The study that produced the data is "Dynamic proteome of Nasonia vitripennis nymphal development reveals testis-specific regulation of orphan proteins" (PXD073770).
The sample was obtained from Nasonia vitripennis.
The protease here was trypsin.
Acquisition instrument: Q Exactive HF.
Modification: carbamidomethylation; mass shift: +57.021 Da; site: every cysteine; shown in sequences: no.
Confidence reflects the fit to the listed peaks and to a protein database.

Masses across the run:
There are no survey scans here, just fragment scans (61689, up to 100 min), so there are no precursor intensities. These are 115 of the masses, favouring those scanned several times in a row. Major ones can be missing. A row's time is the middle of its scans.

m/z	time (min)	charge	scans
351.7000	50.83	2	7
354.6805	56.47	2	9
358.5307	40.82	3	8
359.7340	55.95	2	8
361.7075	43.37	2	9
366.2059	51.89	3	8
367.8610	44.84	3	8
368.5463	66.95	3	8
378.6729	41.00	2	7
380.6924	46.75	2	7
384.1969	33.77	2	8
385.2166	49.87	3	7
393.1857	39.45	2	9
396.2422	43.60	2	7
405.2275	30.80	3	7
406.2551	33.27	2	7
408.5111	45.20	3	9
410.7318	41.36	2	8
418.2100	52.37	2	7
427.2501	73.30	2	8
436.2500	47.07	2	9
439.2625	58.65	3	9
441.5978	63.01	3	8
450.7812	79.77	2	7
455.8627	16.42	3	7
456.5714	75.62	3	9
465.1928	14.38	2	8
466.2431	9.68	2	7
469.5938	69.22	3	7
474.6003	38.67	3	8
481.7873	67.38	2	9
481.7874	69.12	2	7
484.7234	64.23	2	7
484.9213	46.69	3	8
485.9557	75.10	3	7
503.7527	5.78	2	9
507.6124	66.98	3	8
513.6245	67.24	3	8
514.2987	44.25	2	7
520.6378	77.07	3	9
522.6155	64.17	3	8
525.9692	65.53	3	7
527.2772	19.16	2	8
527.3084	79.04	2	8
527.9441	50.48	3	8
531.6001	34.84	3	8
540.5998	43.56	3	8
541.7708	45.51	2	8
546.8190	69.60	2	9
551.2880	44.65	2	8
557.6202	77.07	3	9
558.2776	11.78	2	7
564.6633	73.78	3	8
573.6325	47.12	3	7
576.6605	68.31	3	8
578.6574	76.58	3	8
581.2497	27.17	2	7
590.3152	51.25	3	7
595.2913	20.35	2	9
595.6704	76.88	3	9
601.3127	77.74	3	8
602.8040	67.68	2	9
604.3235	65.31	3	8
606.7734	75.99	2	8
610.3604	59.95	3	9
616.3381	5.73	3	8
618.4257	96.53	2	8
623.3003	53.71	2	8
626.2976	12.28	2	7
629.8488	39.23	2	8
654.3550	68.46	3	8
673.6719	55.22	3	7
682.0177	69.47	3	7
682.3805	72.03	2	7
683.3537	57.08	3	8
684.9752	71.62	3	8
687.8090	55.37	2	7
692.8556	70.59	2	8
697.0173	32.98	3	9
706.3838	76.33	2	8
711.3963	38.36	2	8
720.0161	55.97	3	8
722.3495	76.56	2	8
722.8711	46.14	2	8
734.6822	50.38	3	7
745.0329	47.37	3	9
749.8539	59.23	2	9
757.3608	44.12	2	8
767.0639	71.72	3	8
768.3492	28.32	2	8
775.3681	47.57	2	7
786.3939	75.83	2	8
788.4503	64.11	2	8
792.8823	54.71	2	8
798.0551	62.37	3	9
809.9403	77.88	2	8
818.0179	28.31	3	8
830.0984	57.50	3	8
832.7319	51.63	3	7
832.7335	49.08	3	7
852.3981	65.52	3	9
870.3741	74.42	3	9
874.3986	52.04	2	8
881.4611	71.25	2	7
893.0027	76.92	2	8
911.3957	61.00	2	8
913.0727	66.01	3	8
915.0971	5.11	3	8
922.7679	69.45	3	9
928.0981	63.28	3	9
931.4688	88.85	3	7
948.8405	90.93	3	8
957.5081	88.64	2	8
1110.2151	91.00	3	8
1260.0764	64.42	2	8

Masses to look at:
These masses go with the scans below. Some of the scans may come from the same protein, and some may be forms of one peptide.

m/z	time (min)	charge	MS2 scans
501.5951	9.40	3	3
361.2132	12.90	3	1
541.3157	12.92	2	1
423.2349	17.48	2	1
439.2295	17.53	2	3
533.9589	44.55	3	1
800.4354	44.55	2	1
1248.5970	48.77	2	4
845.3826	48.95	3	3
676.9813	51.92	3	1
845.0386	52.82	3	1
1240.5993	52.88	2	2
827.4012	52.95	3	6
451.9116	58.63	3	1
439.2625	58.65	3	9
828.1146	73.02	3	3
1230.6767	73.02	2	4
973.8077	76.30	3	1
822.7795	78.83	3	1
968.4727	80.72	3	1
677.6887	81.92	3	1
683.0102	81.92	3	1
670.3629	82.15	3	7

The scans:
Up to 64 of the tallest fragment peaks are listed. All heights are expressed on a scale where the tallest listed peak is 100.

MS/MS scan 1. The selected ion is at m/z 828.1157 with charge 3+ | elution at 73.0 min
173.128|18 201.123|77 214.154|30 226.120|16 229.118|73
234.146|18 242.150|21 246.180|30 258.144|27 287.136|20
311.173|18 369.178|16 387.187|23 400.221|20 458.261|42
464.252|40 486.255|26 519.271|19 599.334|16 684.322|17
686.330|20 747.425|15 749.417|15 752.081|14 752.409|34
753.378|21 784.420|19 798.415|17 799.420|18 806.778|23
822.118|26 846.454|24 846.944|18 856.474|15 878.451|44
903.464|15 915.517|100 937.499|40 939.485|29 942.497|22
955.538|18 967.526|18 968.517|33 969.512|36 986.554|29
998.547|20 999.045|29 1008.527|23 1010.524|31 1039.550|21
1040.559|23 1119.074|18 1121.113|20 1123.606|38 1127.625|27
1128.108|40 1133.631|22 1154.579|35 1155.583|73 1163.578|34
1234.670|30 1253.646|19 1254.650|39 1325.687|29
Marked peaks: none made
Proposed peptides: unknown

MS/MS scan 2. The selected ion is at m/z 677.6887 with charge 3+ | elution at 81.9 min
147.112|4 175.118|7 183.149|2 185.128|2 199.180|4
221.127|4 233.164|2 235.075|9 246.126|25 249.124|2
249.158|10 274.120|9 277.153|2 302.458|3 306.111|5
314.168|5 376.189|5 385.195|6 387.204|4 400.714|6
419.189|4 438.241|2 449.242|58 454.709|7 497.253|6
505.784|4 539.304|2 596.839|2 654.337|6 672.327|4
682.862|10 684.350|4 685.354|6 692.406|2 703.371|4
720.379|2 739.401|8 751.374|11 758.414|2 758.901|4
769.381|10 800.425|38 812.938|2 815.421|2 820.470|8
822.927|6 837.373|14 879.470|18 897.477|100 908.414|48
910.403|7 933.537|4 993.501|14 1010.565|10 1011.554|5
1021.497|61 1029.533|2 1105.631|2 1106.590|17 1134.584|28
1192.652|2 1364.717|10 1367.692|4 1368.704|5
Marked peaks: 147.112 y1+, 703.371 y6+, 800.425 y7+, 400.714 y7++, 897.477 y8+, 449.242 y8++, 1010.565 y9+, 505.784 y9++, 758.414 y14++, 822.927 y15++, 879.470 y16++, 274.120 b2+, 387.204 b3+, 837.373 b7+, 908.414 b8+, 1021.497 b9+, 1134.584 b10+, 685.354 y6-H2O+, 1105.631 y10-H2O+, 246.126 a2+, 993.501 a9+, 1106.590 a10+, 185.128 int(AL), 314.168 int(IEA), 438.241 int(PPSR)
Proposed peptides:
1. CLIEALDAILPPSRPTDK with a sodium ion in place of a proton (+21.982 Da) (unlocalised) 90%
From: Elongation factor 1-alpha (100114226, A0A7M7LUH4)

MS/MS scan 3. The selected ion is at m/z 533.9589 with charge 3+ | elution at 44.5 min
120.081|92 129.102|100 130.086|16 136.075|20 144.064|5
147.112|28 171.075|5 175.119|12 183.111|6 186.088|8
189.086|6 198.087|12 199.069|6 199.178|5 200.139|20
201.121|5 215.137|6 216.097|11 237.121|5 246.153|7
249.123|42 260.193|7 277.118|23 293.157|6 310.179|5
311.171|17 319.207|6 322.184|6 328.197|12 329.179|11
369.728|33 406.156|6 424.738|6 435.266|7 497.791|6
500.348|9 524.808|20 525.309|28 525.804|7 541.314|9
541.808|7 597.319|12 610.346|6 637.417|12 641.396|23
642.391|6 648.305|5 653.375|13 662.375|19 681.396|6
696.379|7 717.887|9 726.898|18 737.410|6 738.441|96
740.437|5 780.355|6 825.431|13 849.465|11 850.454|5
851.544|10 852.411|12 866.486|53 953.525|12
Marked peaks: 147.112 y1+, 260.193 y2+, 597.319 y5+, 825.431 y7+, 953.525 y8+, 541.314 y9++, 662.375 y11++, 726.898 y12++, 277.118 b2+, 406.156 b3+, 129.102 y1-H2O+, 130.086 y1-NH3+, 653.375 y11-H2O++, 717.887 y12-H2O++, 249.123 a2+, 120.081 imm. F, 136.075 imm. Y
Proposed peptides:
1. FEEIKKEVSSYIK 99%
From: Elongation factor 1-alpha (100114226, A0A7M7LUH4)

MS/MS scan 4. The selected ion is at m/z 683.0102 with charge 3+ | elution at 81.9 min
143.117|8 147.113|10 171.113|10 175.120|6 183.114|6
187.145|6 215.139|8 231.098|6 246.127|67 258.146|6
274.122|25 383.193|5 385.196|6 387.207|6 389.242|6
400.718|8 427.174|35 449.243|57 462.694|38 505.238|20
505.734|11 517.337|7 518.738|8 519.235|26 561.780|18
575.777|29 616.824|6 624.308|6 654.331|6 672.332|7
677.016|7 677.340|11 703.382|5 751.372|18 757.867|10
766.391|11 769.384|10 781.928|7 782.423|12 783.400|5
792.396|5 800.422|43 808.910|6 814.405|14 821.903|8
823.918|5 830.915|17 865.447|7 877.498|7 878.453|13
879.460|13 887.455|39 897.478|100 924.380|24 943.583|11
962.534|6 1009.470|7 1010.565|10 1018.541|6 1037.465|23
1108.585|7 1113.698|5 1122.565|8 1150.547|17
Against scan 2, this peptide measures about 15.96 Da heavier. Recurring here: scan 2's b2+, b3+, y1+, y7+, y7++, y8+, y8++ and y9+. Moved by the same mass, divided by the ion's charge: that scan's b8+ to 924.380, b9+ to 1037.465, b10+ to 1150.547, y14++ to 766.391, y15++ to 830.915.
Marked peaks: 147.113 y1+, 800.422 y7+, 400.718 y7++, 897.478 y8+, 449.243 y8++, 1010.565 y9+, 766.391 y14++, 830.915 y15++, 887.455 y16++, 274.122 b2+, 387.207 b3+, 924.380 b8+, 1037.465 b9+, 1150.547 b10+, 782.423 y7-H2O+, 783.400 y7-NH3+, 879.460 y8-H2O+, 821.903 y15-H2O++, 878.453 y16-H2O++, 246.127 a2+, 1009.470 a9+, 677.340 parent-NH3+++
Proposed peptides:
1. CLIEALDAILPPSRPTDK, carrying a calcium ion in place of two protons (+37.947 Da) at an undetermined site 90%
From: Elongation factor 1-alpha (100114226, A0A7M7LUH4)

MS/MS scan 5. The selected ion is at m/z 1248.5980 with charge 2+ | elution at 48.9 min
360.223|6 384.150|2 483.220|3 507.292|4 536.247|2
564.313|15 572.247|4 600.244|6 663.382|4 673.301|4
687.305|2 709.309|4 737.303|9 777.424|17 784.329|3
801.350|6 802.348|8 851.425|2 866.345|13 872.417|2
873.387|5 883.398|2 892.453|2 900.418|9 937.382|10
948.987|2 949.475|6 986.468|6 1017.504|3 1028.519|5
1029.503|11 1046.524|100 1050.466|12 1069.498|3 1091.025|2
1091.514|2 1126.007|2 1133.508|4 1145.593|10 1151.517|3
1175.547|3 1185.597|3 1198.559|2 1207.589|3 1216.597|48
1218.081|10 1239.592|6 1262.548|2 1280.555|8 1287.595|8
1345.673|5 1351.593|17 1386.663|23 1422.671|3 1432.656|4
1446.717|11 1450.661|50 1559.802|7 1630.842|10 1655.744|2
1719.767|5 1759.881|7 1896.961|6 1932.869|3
Marked peaks: 360.223 y3+, 507.292 y4+, 564.313 y5+, 663.382 y6+, 777.424 y7+, 892.453 y8+, 949.475 y9+, 1046.524 y10+, 1145.593 y11+, 1345.673 y13+, 1446.717 y14+, 1559.802 y15+, 1630.842 y16+, 1759.881 y17+, 1017.504 y19++, 1091.025 y20++, 600.244 b5+, 737.303 b6+, 866.345 b7+, 937.382 b8+, 1050.466 b9+, 1151.517 b10+, 1280.555 b11+, 1351.593 b12+, 1450.661 b13+, 1719.767 b16+, 1932.869 b18+, 1126.007 b21++, 1175.547 b22++, 1028.519 y10-H2O+, 1029.503 y10-NH3+, 536.247 b5-CH4SO+, 673.301 b6-CH4SO+, 802.348 b7-CH4SO+, 873.387 b8-CH4SO+, 986.468 b9-CH4SO+, 1133.508 b10-H2O+, 1262.548 b11-H2O+, 1287.595 b12-CH4SO+, 1386.663 b13-CH4SO+, 1432.656 b13-H2O+, 572.247 a5+, 709.309 a6+, 1422.671 a13+, 1216.597 parent-CH4SO++, 1239.592 parent-H2O++, 384.150 int(PGDN), 483.220 int(PGDNV)
Proposed peptides:
1. SVEM(+15.99)HHEALTEAVPGDNVGFNVK 99%
From: Elongation factor 1-alpha (100114226, A0A7M7LUH4)

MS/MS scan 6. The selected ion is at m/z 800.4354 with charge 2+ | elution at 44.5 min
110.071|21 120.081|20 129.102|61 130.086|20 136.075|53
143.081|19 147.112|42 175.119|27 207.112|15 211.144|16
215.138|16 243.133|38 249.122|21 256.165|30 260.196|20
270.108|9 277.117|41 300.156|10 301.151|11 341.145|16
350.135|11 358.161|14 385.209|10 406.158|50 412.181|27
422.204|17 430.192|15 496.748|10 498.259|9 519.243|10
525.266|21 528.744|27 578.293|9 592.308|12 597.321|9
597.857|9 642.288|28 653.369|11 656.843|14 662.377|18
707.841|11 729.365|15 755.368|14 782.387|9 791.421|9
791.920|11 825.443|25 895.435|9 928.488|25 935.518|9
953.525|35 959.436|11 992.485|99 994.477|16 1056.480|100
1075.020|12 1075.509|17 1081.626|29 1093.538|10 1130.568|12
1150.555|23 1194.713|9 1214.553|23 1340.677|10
The same neutral mass as scan 3, in a different charge state and at about the same time. Recurring here: scan 3's b2+, b3+, y1+, y2+, y5+, y7+, y8+ and y11++.
Marked peaks: 147.112 y1+, 260.196 y2+, 597.321 y5+, 825.443 y7+, 953.525 y8+, 1081.626 y9+, 1194.713 y10+, 597.857 y10++, 662.377 y11++, 277.117 b2+, 406.158 b3+, 519.243 b4+, 1340.677 b11+, 129.102 y1-H2O+, 130.086 y1-NH3+, 935.518 y8-H2O+, 653.369 y11-H2O++, 249.122 a2+, 791.421 parent-H2O++, 791.920 parent-NH3++, 120.081 imm. F, 136.075 imm. Y
Proposed peptides:
1. FEEIKKEVSSYIK 99%
From: Elongation factor 1-alpha (100114226, A0A7M7LUH4)
Looks chimeric with: AALEGTPGM(+15.99)IGYGM(+15.99)AK, charge 2, m/z 799.88; its peaks: 143.081 b2+, 256.165 b3+, 385.209 b4+, 422.204 y4+, 642.288 y6+, 1056.480 y10+, 1214.553 y12+

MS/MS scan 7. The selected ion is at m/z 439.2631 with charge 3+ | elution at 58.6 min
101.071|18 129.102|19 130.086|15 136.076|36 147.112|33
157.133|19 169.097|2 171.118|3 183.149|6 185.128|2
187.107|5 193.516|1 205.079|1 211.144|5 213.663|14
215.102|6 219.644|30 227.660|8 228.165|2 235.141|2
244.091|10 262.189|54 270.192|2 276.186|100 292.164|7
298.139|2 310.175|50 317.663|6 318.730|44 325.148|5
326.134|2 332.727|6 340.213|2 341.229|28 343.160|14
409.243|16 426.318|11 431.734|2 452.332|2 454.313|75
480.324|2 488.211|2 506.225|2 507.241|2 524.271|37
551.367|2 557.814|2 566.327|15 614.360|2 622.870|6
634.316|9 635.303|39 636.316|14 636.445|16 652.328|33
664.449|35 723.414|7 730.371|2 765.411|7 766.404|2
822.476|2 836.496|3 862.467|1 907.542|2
Marked peaks: 147.112 y1+, 310.175 y2+, 409.243 y3+, 524.271 y4+, 652.328 y5+, 765.411 y6+, 862.467 y7+, 431.734 y7++, 566.327 y9++, 622.870 y10++, 185.128 b2+, 341.229 b3+, 171.118 b3++, 454.313 b4+, 227.660 b4++, 551.367 b5+, 276.186 b5++, 664.449 b6+, 332.727 b6++, 907.542 b8+, 129.102 y1-H2O+, 130.086 y1-NH3+, 292.164 y2-H2O+, 507.241 y4-NH3+, 634.316 y5-H2O+, 635.303 y5-NH3+, 317.663 y5-H2O++, 557.814 y9-NH3++, 614.360 y10-NH3++, 157.133 a2+, 426.318 a4+, 183.149 int(LP-CO), 187.107 int(DV-CO), 211.144 int(LP), 215.102 int(DV), 244.091 int(QD), 270.192 int(LR), 343.160 int(QDV), 506.225 int(QDVY), 101.071 imm. Q, 136.076 imm. Y
Proposed peptides:
1. ALRLPLQDVYK 99%
From: Elongation factor 1-alpha (100114226, A0A7M7LUH4)

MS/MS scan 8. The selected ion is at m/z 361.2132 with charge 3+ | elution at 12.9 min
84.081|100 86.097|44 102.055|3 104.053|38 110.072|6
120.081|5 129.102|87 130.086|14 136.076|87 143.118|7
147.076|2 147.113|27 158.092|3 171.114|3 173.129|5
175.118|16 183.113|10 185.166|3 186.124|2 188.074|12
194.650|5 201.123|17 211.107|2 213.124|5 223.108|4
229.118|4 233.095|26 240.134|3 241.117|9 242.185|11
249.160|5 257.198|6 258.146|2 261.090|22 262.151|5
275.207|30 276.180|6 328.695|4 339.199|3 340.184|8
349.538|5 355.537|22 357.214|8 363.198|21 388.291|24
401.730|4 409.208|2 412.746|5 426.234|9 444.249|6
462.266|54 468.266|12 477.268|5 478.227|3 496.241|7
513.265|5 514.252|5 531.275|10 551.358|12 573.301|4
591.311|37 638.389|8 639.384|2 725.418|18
Marked peaks: 147.113 y1+, 275.207 y2+, 388.291 y3+, 194.650 y3++, 551.358 y4+, 276.180 y4++, 638.389 y5+, 725.418 y6+, 412.746 y7++, 477.268 y8++, 258.146 b2+, 357.214 b3+, 444.249 b4+, 531.275 b5+, 468.266 b8++, 129.102 y1-H2O+, 130.086 y1-NH3+, 257.198 y2-H2O+, 240.134 b2-H2O+, 241.117 b2-NH3+, 339.199 b3-H2O+, 340.184 b3-NH3+, 426.234 b4-H2O+, 513.265 b5-H2O+, 514.252 b5-NH3+, 355.537 parent-NH3+++, 201.123 int(EV-CO), 211.107 int(EV-H2O), 229.118 int(EV), 242.185 int(IK), 84.081 imm. K-NH3, 86.097 imm. L/I, 102.055 imm. E, 136.076 imm. Y
Proposed peptides:
1. KEVSSYIKK 99%
From: Elongation factor 1-alpha (100114226, A0A7M7LUH4)

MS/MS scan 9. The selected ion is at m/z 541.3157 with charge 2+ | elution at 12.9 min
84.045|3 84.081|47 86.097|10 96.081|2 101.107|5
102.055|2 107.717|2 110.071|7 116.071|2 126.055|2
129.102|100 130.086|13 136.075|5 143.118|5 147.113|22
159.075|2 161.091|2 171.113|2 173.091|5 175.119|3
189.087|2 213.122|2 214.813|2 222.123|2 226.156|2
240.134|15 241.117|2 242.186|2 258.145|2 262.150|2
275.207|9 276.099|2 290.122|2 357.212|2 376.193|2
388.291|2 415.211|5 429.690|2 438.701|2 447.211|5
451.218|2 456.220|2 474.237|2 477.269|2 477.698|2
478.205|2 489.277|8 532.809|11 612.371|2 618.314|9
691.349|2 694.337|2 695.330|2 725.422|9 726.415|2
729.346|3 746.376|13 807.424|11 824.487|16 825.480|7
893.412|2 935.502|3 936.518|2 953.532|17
Same neutral mass as scan 8, in a different charge state and at about the same time. Recurring here: that scan's b2+, b3+, y1+, y2+, y3+, y6+ and y8++.
Marked peaks: 147.113 y1+, 275.207 y2+, 388.291 y3+, 725.422 y6+, 824.487 y7+, 953.532 y8+, 477.269 y8++, 258.145 b2+, 357.212 b3+, 694.337 b6+, 807.424 b7+, 129.102 y1-H2O+, 130.086 y1-NH3+, 936.518 y8-NH3+, 240.134 b2-H2O+, 241.117 b2-NH3+, 101.107 a1+, 532.809 parent-NH3++, 451.218 int(SSYI), 84.045 imm. E-H2O, 84.081 imm. K-NH3, 86.097 imm. L/I, 102.055 imm. E, 136.075 imm. Y
Proposed peptides:
1. KEVSSYIKK 99%
From: Elongation factor 1-alpha (100114226, A0A7M7LUH4)
Looks chimeric with: STM(+15.99)QELNSR, charge 2, m/z 541.25; its peaks: 175.119 y1+, 189.087 b2+, 262.150 y2+, 376.193 y3+, 489.277 y4+, 746.376 y6+, 893.412 y7+

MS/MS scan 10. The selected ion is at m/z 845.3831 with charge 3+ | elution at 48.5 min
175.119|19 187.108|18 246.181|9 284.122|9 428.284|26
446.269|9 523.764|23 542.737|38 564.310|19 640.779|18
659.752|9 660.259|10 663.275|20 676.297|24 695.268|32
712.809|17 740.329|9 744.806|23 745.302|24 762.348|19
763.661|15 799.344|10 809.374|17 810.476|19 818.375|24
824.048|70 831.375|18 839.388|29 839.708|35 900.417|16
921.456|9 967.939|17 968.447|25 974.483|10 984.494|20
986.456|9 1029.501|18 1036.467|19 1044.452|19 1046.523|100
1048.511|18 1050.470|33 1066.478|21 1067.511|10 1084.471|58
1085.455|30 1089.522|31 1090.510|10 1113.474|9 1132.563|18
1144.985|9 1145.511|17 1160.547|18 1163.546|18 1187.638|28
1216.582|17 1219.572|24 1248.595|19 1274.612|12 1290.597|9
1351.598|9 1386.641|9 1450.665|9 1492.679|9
Marked peaks: 246.181 y2+, 564.310 y5+, 1046.523 y10+, 523.764 y10++, 967.939 y18++, 1036.467 y19++, 740.329 y20+++, 187.108 b2+, 1050.470 b9+, 659.752 b11++, 695.268 b12++, 744.806 b13++, 1144.985 b21++, 1029.501 y10-NH3+, 824.048 parent-CH4SO+++, 839.388 parent-H2O+++, 839.708 parent-NH3+++, 660.259 b11++ isotope, 745.302 b13++ isotope, 968.447 y18++ isotope
Proposed peptides:
1. SVEM(+15.99)HHEALTEAVPGDNVGFNVK plus a calcium ion in place of two protons (+37.947 Da), site not determined 40%
From: Elongation factor 1-alpha (100114226, A0A7M7LUH4), if the peptide is right

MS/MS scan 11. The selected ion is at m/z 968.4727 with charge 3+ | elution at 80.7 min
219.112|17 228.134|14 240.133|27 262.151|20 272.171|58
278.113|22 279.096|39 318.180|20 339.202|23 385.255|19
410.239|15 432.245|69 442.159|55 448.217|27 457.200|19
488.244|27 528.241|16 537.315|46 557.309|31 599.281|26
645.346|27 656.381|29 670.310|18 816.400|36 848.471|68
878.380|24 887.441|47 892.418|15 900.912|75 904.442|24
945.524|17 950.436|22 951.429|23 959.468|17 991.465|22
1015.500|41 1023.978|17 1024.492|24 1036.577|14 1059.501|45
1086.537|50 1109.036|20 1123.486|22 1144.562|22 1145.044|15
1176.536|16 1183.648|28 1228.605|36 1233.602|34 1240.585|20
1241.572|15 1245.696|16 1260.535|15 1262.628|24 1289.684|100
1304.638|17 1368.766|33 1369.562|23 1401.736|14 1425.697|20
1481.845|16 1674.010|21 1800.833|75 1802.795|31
Marked peaks: 432.245 y4+, 951.429 y8+, 1123.486 y10+, 1260.535 y11+, 1800.833 y16+, 900.912 y16++, 950.436 y17++, 1023.978 y18++, 1059.501 y19++, 1109.036 y20++, 1144.562 y21++, 1228.605 y23++, 448.217 b4+, 892.418 y16-NH3++, 528.241 b5-NH3+, 599.281 b6-NH3+, 670.310 b7-NH3+, 240.133 int(PAA), 318.180 int(VAF), 339.202 int(PAAV), 410.239 int(PAAVA), 557.309 int(PAAVAF)
Proposed peptides:
1. IGYNPAAVAFVPISGWHGDNM(+31.99)LEPSTK 40%
From: Elongation factor 1-alpha (100114226, A0A7M7LUH4), if the peptide is right

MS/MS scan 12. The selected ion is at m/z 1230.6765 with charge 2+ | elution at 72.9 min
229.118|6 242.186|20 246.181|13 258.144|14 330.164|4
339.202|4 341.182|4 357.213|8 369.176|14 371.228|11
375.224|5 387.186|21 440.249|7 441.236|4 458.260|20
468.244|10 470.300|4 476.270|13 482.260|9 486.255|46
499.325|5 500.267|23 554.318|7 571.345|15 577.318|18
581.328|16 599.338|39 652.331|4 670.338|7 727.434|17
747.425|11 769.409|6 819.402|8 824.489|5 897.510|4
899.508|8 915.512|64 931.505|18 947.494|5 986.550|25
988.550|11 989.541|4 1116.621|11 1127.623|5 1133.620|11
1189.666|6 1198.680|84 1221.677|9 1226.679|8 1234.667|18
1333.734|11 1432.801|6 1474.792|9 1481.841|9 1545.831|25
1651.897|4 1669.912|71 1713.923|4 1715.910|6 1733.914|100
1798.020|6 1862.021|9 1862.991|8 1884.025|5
Marked peaks: 246.181 y2+, 375.224 y3+, 476.270 y4+, 577.318 y5+, 747.425 y7+, 915.512 y9+, 986.550 y10+, 1133.620 y11+, 1234.667 y12+, 1333.734 y13+, 1432.801 y14+, 1733.914 y17+, 1862.021 y18+, 931.505 y18++, 1116.621 y22++, 229.118 b2+, 330.164 b3+, 387.186 b4+, 486.255 b5+, 599.338 b6+, 727.434 b7+, 824.489 b8+, 1226.679 b12+, 1474.792 b14+, 1545.831 b15+, 1713.923 b17+, 1884.025 b19+, 357.213 y3-H2O+, 458.260 y4-H2O+, 897.510 y9-H2O+, 1669.912 y17-CH4SO+, 1715.910 y17-H2O+, 899.508 y18-CH4SO++, 369.176 b4-H2O+, 468.244 b5-H2O+, 581.328 b6-H2O+, 1481.841 b15-CH4SO+, 571.345 a6+, 1198.680 a12+, 1221.677 parent-H2O++, 242.186 int(LK), 258.144 int(TGV), 339.202 int(PAGL), 371.228 int(TGVL), 440.249 int(PAGLT)
Proposed peptides:
1. VETGVLKPGM(+15.99)VVTFAPAGLTTEVK 99%
From: Elongation factor 1-alpha (100114226, A0A7M7LUH4)

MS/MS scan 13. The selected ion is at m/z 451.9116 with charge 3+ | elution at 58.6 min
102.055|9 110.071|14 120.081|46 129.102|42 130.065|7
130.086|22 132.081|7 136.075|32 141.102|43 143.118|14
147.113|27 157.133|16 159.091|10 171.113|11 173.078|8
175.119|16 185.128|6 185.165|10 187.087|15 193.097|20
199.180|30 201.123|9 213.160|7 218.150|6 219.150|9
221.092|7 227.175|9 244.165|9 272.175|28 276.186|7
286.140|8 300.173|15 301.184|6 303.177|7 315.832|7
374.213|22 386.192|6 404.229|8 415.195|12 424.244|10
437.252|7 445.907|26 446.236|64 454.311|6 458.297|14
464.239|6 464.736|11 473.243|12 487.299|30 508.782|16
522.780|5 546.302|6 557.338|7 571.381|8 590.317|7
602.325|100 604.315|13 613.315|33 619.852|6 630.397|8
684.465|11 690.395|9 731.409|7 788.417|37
Relative to scan 7, the neutral mass is about 37.95 Da heavier. Shared peaks include that scan's b2+, b4+, b5++ and y1+.
Marked peaks: 147.113 y1+, 185.128 b2+, 454.311 b4+, 276.186 b5++, 473.243 b8++, 522.780 b9++, 604.315 b10++, 129.102 y1-H2O+, 130.086 y1-NH3+, 219.150 b4-NH3++, 464.239 b8-H2O++, 464.736 b8-NH3++, 157.133 a2+, 445.907 parent-H2O+++, 446.236 parent-NH3+++, 136.075 imm. Y
Proposed peptides:
1. ALRLPLQDVYK with a calcium ion in place of two protons (+37.947 Da) (unlocalised) 55%
From: Elongation factor 1-alpha (100114226, A0A7M7LUH4), if the peptide is right

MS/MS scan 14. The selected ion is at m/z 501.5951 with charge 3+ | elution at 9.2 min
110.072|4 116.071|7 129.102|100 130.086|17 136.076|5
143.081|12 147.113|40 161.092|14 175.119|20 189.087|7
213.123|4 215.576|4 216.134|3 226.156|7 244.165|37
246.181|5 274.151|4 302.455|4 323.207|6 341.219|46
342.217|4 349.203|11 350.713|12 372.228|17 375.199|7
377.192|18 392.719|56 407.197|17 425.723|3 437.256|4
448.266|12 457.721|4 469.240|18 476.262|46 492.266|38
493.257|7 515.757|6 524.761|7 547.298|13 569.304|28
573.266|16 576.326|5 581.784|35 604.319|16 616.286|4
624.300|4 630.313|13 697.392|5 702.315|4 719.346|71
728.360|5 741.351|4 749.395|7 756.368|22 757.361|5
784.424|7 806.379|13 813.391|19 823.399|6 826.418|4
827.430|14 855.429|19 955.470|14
Marked peaks: 147.113 y1+, 244.165 y2+, 341.219 y3+, 569.304 y5+, 697.392 y6+, 349.203 y6++, 784.424 y7+, 392.719 y7++, 377.192 b3+, 476.262 b4+, 547.298 b5+, 274.151 b5++, 604.319 b6+, 719.346 b7+, 806.379 b8+, 524.761 b10++, 581.784 b11++, 630.313 b12++, 129.102 y1-H2O+, 130.086 y1-NH3+, 226.156 y2-H2O+, 323.207 y3-H2O+, 702.315 b7-NH3+, 515.757 b10-H2O++, 573.266 b11-NH3++, 448.266 a4+, 576.326 a6+, 216.134 int(SK), 136.076 imm. Y
Proposed peptides:
1. RGYVAGDSKNNPPK 99%
From: Elongation factor 1-alpha (100114226, A0A7M7LUH4)

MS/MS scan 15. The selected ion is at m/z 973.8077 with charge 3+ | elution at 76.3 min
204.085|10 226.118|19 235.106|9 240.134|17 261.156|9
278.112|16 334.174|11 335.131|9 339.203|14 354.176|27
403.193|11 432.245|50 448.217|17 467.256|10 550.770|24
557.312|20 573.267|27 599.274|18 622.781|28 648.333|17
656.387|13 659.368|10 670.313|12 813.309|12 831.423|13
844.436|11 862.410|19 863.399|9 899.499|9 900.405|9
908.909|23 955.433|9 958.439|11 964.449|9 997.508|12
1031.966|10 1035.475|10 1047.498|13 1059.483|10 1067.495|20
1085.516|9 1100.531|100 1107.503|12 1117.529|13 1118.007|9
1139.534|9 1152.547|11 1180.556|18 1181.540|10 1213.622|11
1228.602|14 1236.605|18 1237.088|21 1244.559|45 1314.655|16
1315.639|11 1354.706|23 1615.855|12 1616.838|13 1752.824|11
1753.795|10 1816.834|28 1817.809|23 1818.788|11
Marked peaks: 432.245 y4+, 1107.503 y10+, 1244.559 y11+, 622.781 y11++, 1816.834 y16+, 908.909 y16++, 958.439 y17++, 1031.966 y18++, 1067.495 y19++, 1152.547 y21++, 1236.605 y23++, 334.174 b3+, 448.217 b4+, 1180.556 y11-CH4SO+, 1752.824 y16-CH4SO+, 900.405 y16-NH3++, 599.274 b6-NH3+, 670.313 b7-NH3+, 240.134 int(PAA), 335.131 int(GYN), 339.203 int(PAAV), 354.176 int(NPAA), 573.267 int(PISGW(+31.99))
Proposed peptides:
1. IGYNPAAVAFVPISGW(+31.99)HGDNM(+15.99)LEPSTK 35%
From: Elongation factor 1-alpha (100114226, A0A7M7LUH4), if the peptide is right

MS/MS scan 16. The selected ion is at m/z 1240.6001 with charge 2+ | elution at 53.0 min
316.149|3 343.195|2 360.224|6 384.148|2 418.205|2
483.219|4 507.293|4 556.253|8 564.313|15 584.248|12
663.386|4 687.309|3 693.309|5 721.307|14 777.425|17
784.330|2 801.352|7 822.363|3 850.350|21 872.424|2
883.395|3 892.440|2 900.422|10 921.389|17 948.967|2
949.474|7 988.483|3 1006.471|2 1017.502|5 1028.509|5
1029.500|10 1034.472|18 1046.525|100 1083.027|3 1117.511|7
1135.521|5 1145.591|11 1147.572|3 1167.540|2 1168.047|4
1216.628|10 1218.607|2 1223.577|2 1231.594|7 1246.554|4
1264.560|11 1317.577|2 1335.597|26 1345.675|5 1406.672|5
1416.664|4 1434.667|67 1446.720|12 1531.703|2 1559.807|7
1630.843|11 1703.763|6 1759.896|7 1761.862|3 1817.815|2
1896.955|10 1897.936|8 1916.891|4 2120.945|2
Relative to scan 5, the neutral mass is about 16.00 Da lighter. The peaks in common include scan 5's y10+, y11+, y13+, y14+, y15+, y16+, y17+ and y19++. Shifted by that mass: scan 5's b5+ to 584.248, b6+ to 721.307, b7+ to 850.350, b8+ to 921.389, b9+ to 1034.472.
Marked peaks: 360.224 y3+, 507.293 y4+, 564.313 y5+, 663.386 y6+, 777.425 y7+, 949.474 y9+, 1046.525 y10+, 1145.591 y11+, 1216.628 y12+, 1345.675 y13+, 1446.720 y14+, 1559.807 y15+, 1630.843 y16+, 1759.896 y17+, 1896.955 y18+, 948.967 y18++, 1017.502 y19++, 1083.027 y20++, 316.149 b3+, 584.248 b5+, 721.307 b6+, 850.350 b7+, 921.389 b8+, 1034.472 b9+, 1135.521 b10+, 1264.560 b11+, 1335.597 b12+, 1434.667 b13+, 1531.703 b14+, 1703.763 b16+, 1817.815 b17+, 1916.891 b18+, 1167.540 b22++, 343.195 y3-NH3+, 1028.509 y10-H2O+, 1029.500 y10-NH3+, 1117.511 b10-H2O+, 1246.554 b11-H2O+, 1317.577 b12-H2O+, 1416.664 b13-H2O+, 556.253 a5+, 693.309 a6+, 1006.471 a9+, 1406.672 a13+, 1231.594 parent-H2O++, 384.148 int(PGDN), 418.205 int(NVGF), 483.219 int(PGDNV), 1168.047 b22++ isotope
Proposed peptides:
1. SVEMHHEALTEAVPGDNVGFNVK 99%
From: Elongation factor 1-alpha (100114226, A0A7M7LUH4)

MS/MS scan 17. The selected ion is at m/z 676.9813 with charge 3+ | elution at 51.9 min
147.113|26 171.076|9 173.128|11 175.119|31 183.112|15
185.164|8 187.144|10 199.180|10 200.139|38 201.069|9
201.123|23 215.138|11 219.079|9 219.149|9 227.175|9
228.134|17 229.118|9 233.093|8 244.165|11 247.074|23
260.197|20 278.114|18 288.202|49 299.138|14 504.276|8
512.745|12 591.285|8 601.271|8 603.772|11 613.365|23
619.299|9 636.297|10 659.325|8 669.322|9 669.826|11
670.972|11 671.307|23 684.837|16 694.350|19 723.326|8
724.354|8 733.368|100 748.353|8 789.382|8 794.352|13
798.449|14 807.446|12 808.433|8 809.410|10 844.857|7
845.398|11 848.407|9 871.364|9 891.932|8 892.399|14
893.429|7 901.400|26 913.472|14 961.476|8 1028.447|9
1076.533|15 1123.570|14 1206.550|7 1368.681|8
Marked peaks: 147.113 y1+, 260.197 y2+, 1368.681 y11+, 684.837 y11++, 733.368 y12++, 848.407 y14++, 891.932 y15++, 247.074 b2+, 724.354 y12-H2O++, 789.382 y13-NH3++, 219.079 a2+, 670.972 parent-H2O+++, 671.307 parent-NH3+++
Proposed peptides:
1. MDSTEPPYSEARFEEIK 90%
From: Elongation factor 1-alpha (100114226, A0A7M7LUH4)

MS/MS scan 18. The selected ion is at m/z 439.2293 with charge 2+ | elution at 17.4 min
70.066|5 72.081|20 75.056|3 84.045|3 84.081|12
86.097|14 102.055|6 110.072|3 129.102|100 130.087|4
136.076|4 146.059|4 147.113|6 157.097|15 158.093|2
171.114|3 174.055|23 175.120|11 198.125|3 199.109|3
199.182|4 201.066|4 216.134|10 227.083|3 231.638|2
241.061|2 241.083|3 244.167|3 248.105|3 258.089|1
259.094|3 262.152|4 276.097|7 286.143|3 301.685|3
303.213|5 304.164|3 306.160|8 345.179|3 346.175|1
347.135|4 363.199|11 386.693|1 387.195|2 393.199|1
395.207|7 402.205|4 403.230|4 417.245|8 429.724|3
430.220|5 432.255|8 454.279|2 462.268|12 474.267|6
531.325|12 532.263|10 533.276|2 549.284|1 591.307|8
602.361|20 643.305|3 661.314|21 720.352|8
Marked peaks: 147.113 y1+, 303.213 y2+, 432.255 y3+, 531.325 y4+, 602.361 y5+, 301.685 y5++, 276.097 b2+, 347.135 b3+, 129.102 y1-H2O+, 130.087 y1-NH3+, 402.205 y6-NH3++, 258.089 b2-H2O+, 248.105 a2+, 430.220 parent-H2O++, 72.081 imm. V, 84.045 imm. E-H2O, 84.081 imm. K-NH3, 102.055 imm. E
Proposed peptides:
1. GW(+31.99)AVERK 90%
From: Elongation factor 1-alpha (100114226, A0A7M7LUH4)

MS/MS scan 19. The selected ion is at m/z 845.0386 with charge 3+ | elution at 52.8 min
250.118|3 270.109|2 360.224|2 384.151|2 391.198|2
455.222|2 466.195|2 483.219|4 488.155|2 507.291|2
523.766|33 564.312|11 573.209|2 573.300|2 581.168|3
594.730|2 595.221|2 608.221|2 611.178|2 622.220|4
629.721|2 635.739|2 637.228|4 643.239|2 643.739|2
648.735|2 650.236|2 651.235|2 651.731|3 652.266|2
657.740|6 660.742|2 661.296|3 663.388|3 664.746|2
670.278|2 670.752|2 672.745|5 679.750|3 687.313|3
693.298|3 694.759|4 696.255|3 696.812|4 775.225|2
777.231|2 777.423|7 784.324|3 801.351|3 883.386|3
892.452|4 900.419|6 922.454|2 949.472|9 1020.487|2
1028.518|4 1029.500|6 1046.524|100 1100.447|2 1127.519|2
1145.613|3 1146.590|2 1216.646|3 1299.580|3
Relative to scan 16, the neutral mass is about 52.91 Da heavier. Recurring here: that scan's y3+, y4+, y5+, y6+, y7+, y9+ and y10+.
Marked peaks: 360.224 y3+, 507.291 y4+, 564.312 y5+, 663.388 y6+, 777.423 y7+, 892.452 y8+, 949.472 y9+, 1046.524 y10+, 523.766 y10++, 573.300 y11++, 694.759 b12++, 1028.518 y10-H2O+, 1029.500 y10-NH3+, 650.236 b11-H2O++, 270.109 int(PGD), 384.151 int(PGDN), 483.219 int(PGDNV)
Proposed peptides:
1. SVEMHHEALTEAVPGDNVGFNVK + an iron(III) ion in place of three protons (+52.911 Da) (site open) 90%
From: Elongation factor 1-alpha (100114226, A0A7M7LUH4)

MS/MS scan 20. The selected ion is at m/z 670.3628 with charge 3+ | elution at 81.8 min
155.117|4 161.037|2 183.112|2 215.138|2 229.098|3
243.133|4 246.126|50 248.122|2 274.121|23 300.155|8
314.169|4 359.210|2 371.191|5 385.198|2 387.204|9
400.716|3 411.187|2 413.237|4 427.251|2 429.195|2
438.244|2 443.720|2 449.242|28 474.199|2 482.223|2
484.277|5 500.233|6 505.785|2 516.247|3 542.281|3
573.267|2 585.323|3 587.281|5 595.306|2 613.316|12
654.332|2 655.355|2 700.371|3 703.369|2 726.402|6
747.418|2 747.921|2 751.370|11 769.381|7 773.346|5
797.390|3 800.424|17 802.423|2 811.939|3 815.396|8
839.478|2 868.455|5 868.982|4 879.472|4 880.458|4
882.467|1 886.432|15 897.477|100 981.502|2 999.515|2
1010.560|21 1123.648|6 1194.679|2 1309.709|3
Against scan 2, this peptide measures about 21.98 Da lighter. Recurring here: that scan's b3+, y6+, y7+, y7++, y8+, y8++, y9+ and y9++. Moved by the same mass, divided by the ion's charge: that scan's b7+ to 815.396, b8+ to 886.432, b9+ to 999.515, y14++ to 747.418, y15++ to 811.939.
Marked peaks: 703.369 y6+, 800.424 y7+, 400.716 y7++, 897.477 y8+, 449.242 y8++, 1010.560 y9+, 505.785 y9++, 1123.648 y10+, 1194.679 y11+, 1309.709 y12+, 655.355 y12++, 747.418 y14++, 811.939 y15++, 274.121 b2+, 387.204 b3+, 516.247 b4+, 587.281 b5+, 700.371 b6+, 815.396 b7+, 886.432 b8+, 999.515 b9+, 879.472 y8-H2O+, 880.458 y8-NH3+, 797.390 b7-H2O+, 981.502 b9-H2O+, 246.126 a2+, 359.210 a3+, 215.138 int(IE-CO), 243.133 int(IE), 300.155 int(ALD), 314.169 int(IEA), 371.191 int(ALDA), 413.237 int(LDAI), 427.251 int(LIEA), 429.195 int(EALD), 438.244 int(PPSR), 747.921 y14++ isotope
Proposed peptides:
1. CLIEALDAILPPSRPTDK 99%
From: Elongation factor 1-alpha (100114226, A0A7M7LUH4)

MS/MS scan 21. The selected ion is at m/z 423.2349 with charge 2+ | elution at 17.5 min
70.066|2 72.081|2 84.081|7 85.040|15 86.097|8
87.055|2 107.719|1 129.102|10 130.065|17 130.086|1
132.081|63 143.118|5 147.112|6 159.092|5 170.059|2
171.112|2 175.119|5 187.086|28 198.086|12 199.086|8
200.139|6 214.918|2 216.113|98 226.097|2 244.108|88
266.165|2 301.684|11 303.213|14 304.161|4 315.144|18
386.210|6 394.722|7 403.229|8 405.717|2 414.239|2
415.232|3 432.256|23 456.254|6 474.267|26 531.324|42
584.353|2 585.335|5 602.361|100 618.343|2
Compared with scan 18, this peptide measures about 31.99 Da lighter. Recurring here: scan 18's y1+, y2+, y3+, y4+, y5+ and y5++. Moved by the same mass: scan 18's b2+ to 244.108, b3+ to 315.144.
Marked peaks: 147.112 y1+, 303.213 y2+, 432.256 y3+, 531.324 y4+, 266.165 y4++, 602.361 y5+, 301.684 y5++, 394.722 y6++, 244.108 b2+, 315.144 b3+, 129.102 y1-H2O+, 130.086 y1-NH3+, 415.232 y3-NH3+, 584.353 y5-H2O+, 585.335 y5-NH3+, 386.210 y6-NH3++, 226.097 b2-H2O+, 216.113 a2+, 143.118 int(AV-CO), 171.112 int(AV), 456.254 int(AVER), 72.081 imm. V, 84.081 imm. K-NH3, 159.092 imm. W
Proposed peptides:
1. GWAVERK 99%
From: Elongation factor 1-alpha (100114226, A0A7M7LUH4)

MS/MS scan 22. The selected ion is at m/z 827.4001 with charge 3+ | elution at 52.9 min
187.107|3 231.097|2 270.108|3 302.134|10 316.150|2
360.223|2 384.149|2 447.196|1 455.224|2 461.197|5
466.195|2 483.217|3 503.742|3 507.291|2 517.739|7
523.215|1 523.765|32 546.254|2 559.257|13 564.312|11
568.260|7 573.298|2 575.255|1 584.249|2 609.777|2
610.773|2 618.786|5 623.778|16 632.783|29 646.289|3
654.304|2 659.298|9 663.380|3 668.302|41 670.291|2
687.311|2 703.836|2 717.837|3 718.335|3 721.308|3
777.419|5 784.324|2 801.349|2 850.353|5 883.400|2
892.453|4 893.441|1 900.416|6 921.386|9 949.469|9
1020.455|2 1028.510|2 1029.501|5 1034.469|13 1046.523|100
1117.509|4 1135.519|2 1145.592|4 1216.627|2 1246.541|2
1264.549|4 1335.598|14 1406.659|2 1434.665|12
Same neutral mass as scan 16, in a different charge state and at about the same time. The peaks in common include that scan's y4+, y5+, y6+, y7+, y9+, y10+, y11+ and y12+.
Marked peaks: 360.223 y3+, 507.291 y4+, 564.312 y5+, 663.380 y6+, 777.419 y7+, 892.453 y8+, 949.469 y9+, 1046.523 y10+, 523.765 y10++, 1145.592 y11+, 573.298 y11++, 1216.627 y12+, 187.107 b2+, 316.150 b3+, 584.249 b5+, 721.308 b6+, 850.353 b7+, 921.386 b8+, 461.197 b8++, 1034.469 b9+, 517.739 b9++, 1135.519 b10+, 568.260 b10++, 1264.549 b11+, 632.783 b11++, 1335.598 b12+, 668.302 b12++, 1434.665 b13+, 717.837 b13++, 1028.510 y10-H2O+, 1029.501 y10-NH3+, 1117.509 b10-H2O+, 559.257 b10-H2O++, 1246.541 b11-H2O+, 623.778 b11-H2O++, 659.298 b12-H2O++, 231.097 int(TE), 270.108 int(PGD), 302.134 int(TEA), 384.149 int(PGDN), 483.217 int(PGDNV), 718.335 b13++ isotope
Proposed peptides:
1. SVEMHHEALTEAVPGDNVGFNVK 99%
From: Elongation factor 1-alpha (100114226, A0A7M7LUH4)

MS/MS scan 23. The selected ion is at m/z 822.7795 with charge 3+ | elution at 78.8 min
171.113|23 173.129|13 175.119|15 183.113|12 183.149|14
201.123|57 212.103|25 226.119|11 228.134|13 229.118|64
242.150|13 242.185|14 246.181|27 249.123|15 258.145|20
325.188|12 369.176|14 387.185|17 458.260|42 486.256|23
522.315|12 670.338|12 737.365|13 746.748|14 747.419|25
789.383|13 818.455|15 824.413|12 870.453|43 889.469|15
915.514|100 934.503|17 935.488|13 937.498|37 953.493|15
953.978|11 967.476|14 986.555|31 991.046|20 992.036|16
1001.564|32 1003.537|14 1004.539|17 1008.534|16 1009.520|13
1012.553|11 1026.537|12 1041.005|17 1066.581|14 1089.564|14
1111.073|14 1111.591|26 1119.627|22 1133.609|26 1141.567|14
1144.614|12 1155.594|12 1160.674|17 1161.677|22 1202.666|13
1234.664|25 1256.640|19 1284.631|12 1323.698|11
Marked peaks: none made
Proposed peptides: no reliable match

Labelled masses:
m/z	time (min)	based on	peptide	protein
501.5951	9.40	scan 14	RGYVAGDSKNNPPK	Elongation factor 1-alpha (A0A7M7LUH4)
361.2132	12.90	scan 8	KEVSSYIKK	Elongation factor 1-alpha (A0A7M7LUH4)
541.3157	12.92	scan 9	KEVSSYIKK	Elongation factor 1-alpha (A0A7M7LUH4)
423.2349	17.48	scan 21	GWAVERK	Elongation factor 1-alpha (A0A7M7LUH4)
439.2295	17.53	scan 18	GW(+31.99)AVERK	Elongation factor 1-alpha (A0A7M7LUH4)
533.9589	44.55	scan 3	FEEIKKEVSSYIK	Elongation factor 1-alpha (A0A7M7LUH4)
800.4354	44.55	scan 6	FEEIKKEVSSYIK	Elongation factor 1-alpha (A0A7M7LUH4)
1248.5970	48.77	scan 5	SVEM(+15.99)HHEALTEAVPGDNVGFNVK	Elongation factor 1-alpha (A0A7M7LUH4)
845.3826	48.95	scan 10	SVEM(+15.99)HHEALTEAVPGDNVGFNVK with a calcium ion in place of two protons (+37.947 Da); the site is not settled (only a guess)	Elongation factor 1-alpha (A0A7M7LUH4), if the peptide is right
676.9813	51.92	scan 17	MDSTEPPYSEARFEEIK	Elongation factor 1-alpha (A0A7M7LUH4)
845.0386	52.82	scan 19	SVEMHHEALTEAVPGDNVGFNVK with an iron(III) ion in place of three protons (+52.911 Da) (unlocalised)	Elongation factor 1-alpha (A0A7M7LUH4)
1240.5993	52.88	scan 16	SVEMHHEALTEAVPGDNVGFNVK	Elongation factor 1-alpha (A0A7M7LUH4)
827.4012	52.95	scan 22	SVEMHHEALTEAVPGDNVGFNVK	Elongation factor 1-alpha (A0A7M7LUH4)
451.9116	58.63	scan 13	ALRLPLQDVYK and a calcium ion in place of two protons (+37.947 Da), position not fixed by the fragments (uncertain)	Elongation factor 1-alpha (A0A7M7LUH4), if the peptide is right
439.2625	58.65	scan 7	ALRLPLQDVYK	Elongation factor 1-alpha (A0A7M7LUH4)
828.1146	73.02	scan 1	unassigned	-
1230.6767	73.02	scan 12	VETGVLKPGM(+15.99)VVTFAPAGLTTEVK	Elongation factor 1-alpha (A0A7M7LUH4)
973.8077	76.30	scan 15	IGYNPAAVAFVPISGW(+31.99)HGDNM(+15.99)LEPSTK (only a guess)	Elongation factor 1-alpha (A0A7M7LUH4), if the peptide is right
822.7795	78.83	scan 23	unassigned	-
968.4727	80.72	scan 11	IGYNPAAVAFVPISGWHGDNM(+31.99)LEPSTK (only a guess)	Elongation factor 1-alpha (A0A7M7LUH4), if the peptide is right
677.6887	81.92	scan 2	CLIEALDAILPPSRPTDK + a sodium ion in place of a proton (+21.982 Da) (site open)	Elongation factor 1-alpha (A0A7M7LUH4)
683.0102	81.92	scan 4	CLIEALDAILPPSRPTDK and a calcium ion in place of two protons (+37.947 Da), position not fixed by the fragments	Elongation factor 1-alpha (A0A7M7LUH4)
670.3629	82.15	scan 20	CLIEALDAILPPSRPTDK	Elongation factor 1-alpha (A0A7M7LUH4)

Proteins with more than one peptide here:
- Scans 2, 3, 4, 5, 6, 7, 8, 9, 12, 14, 16, 17, 18, 19, 20, 21 and 22: 9 peptides of Elongation factor 1-alpha (100114226, A0A7M7LUH4). These scans cover residues 155-180, 213-219, 227-255, 267-313 and 322-335 of its 461 residues. Scans 10, 11, 13 and 15 may belong here too.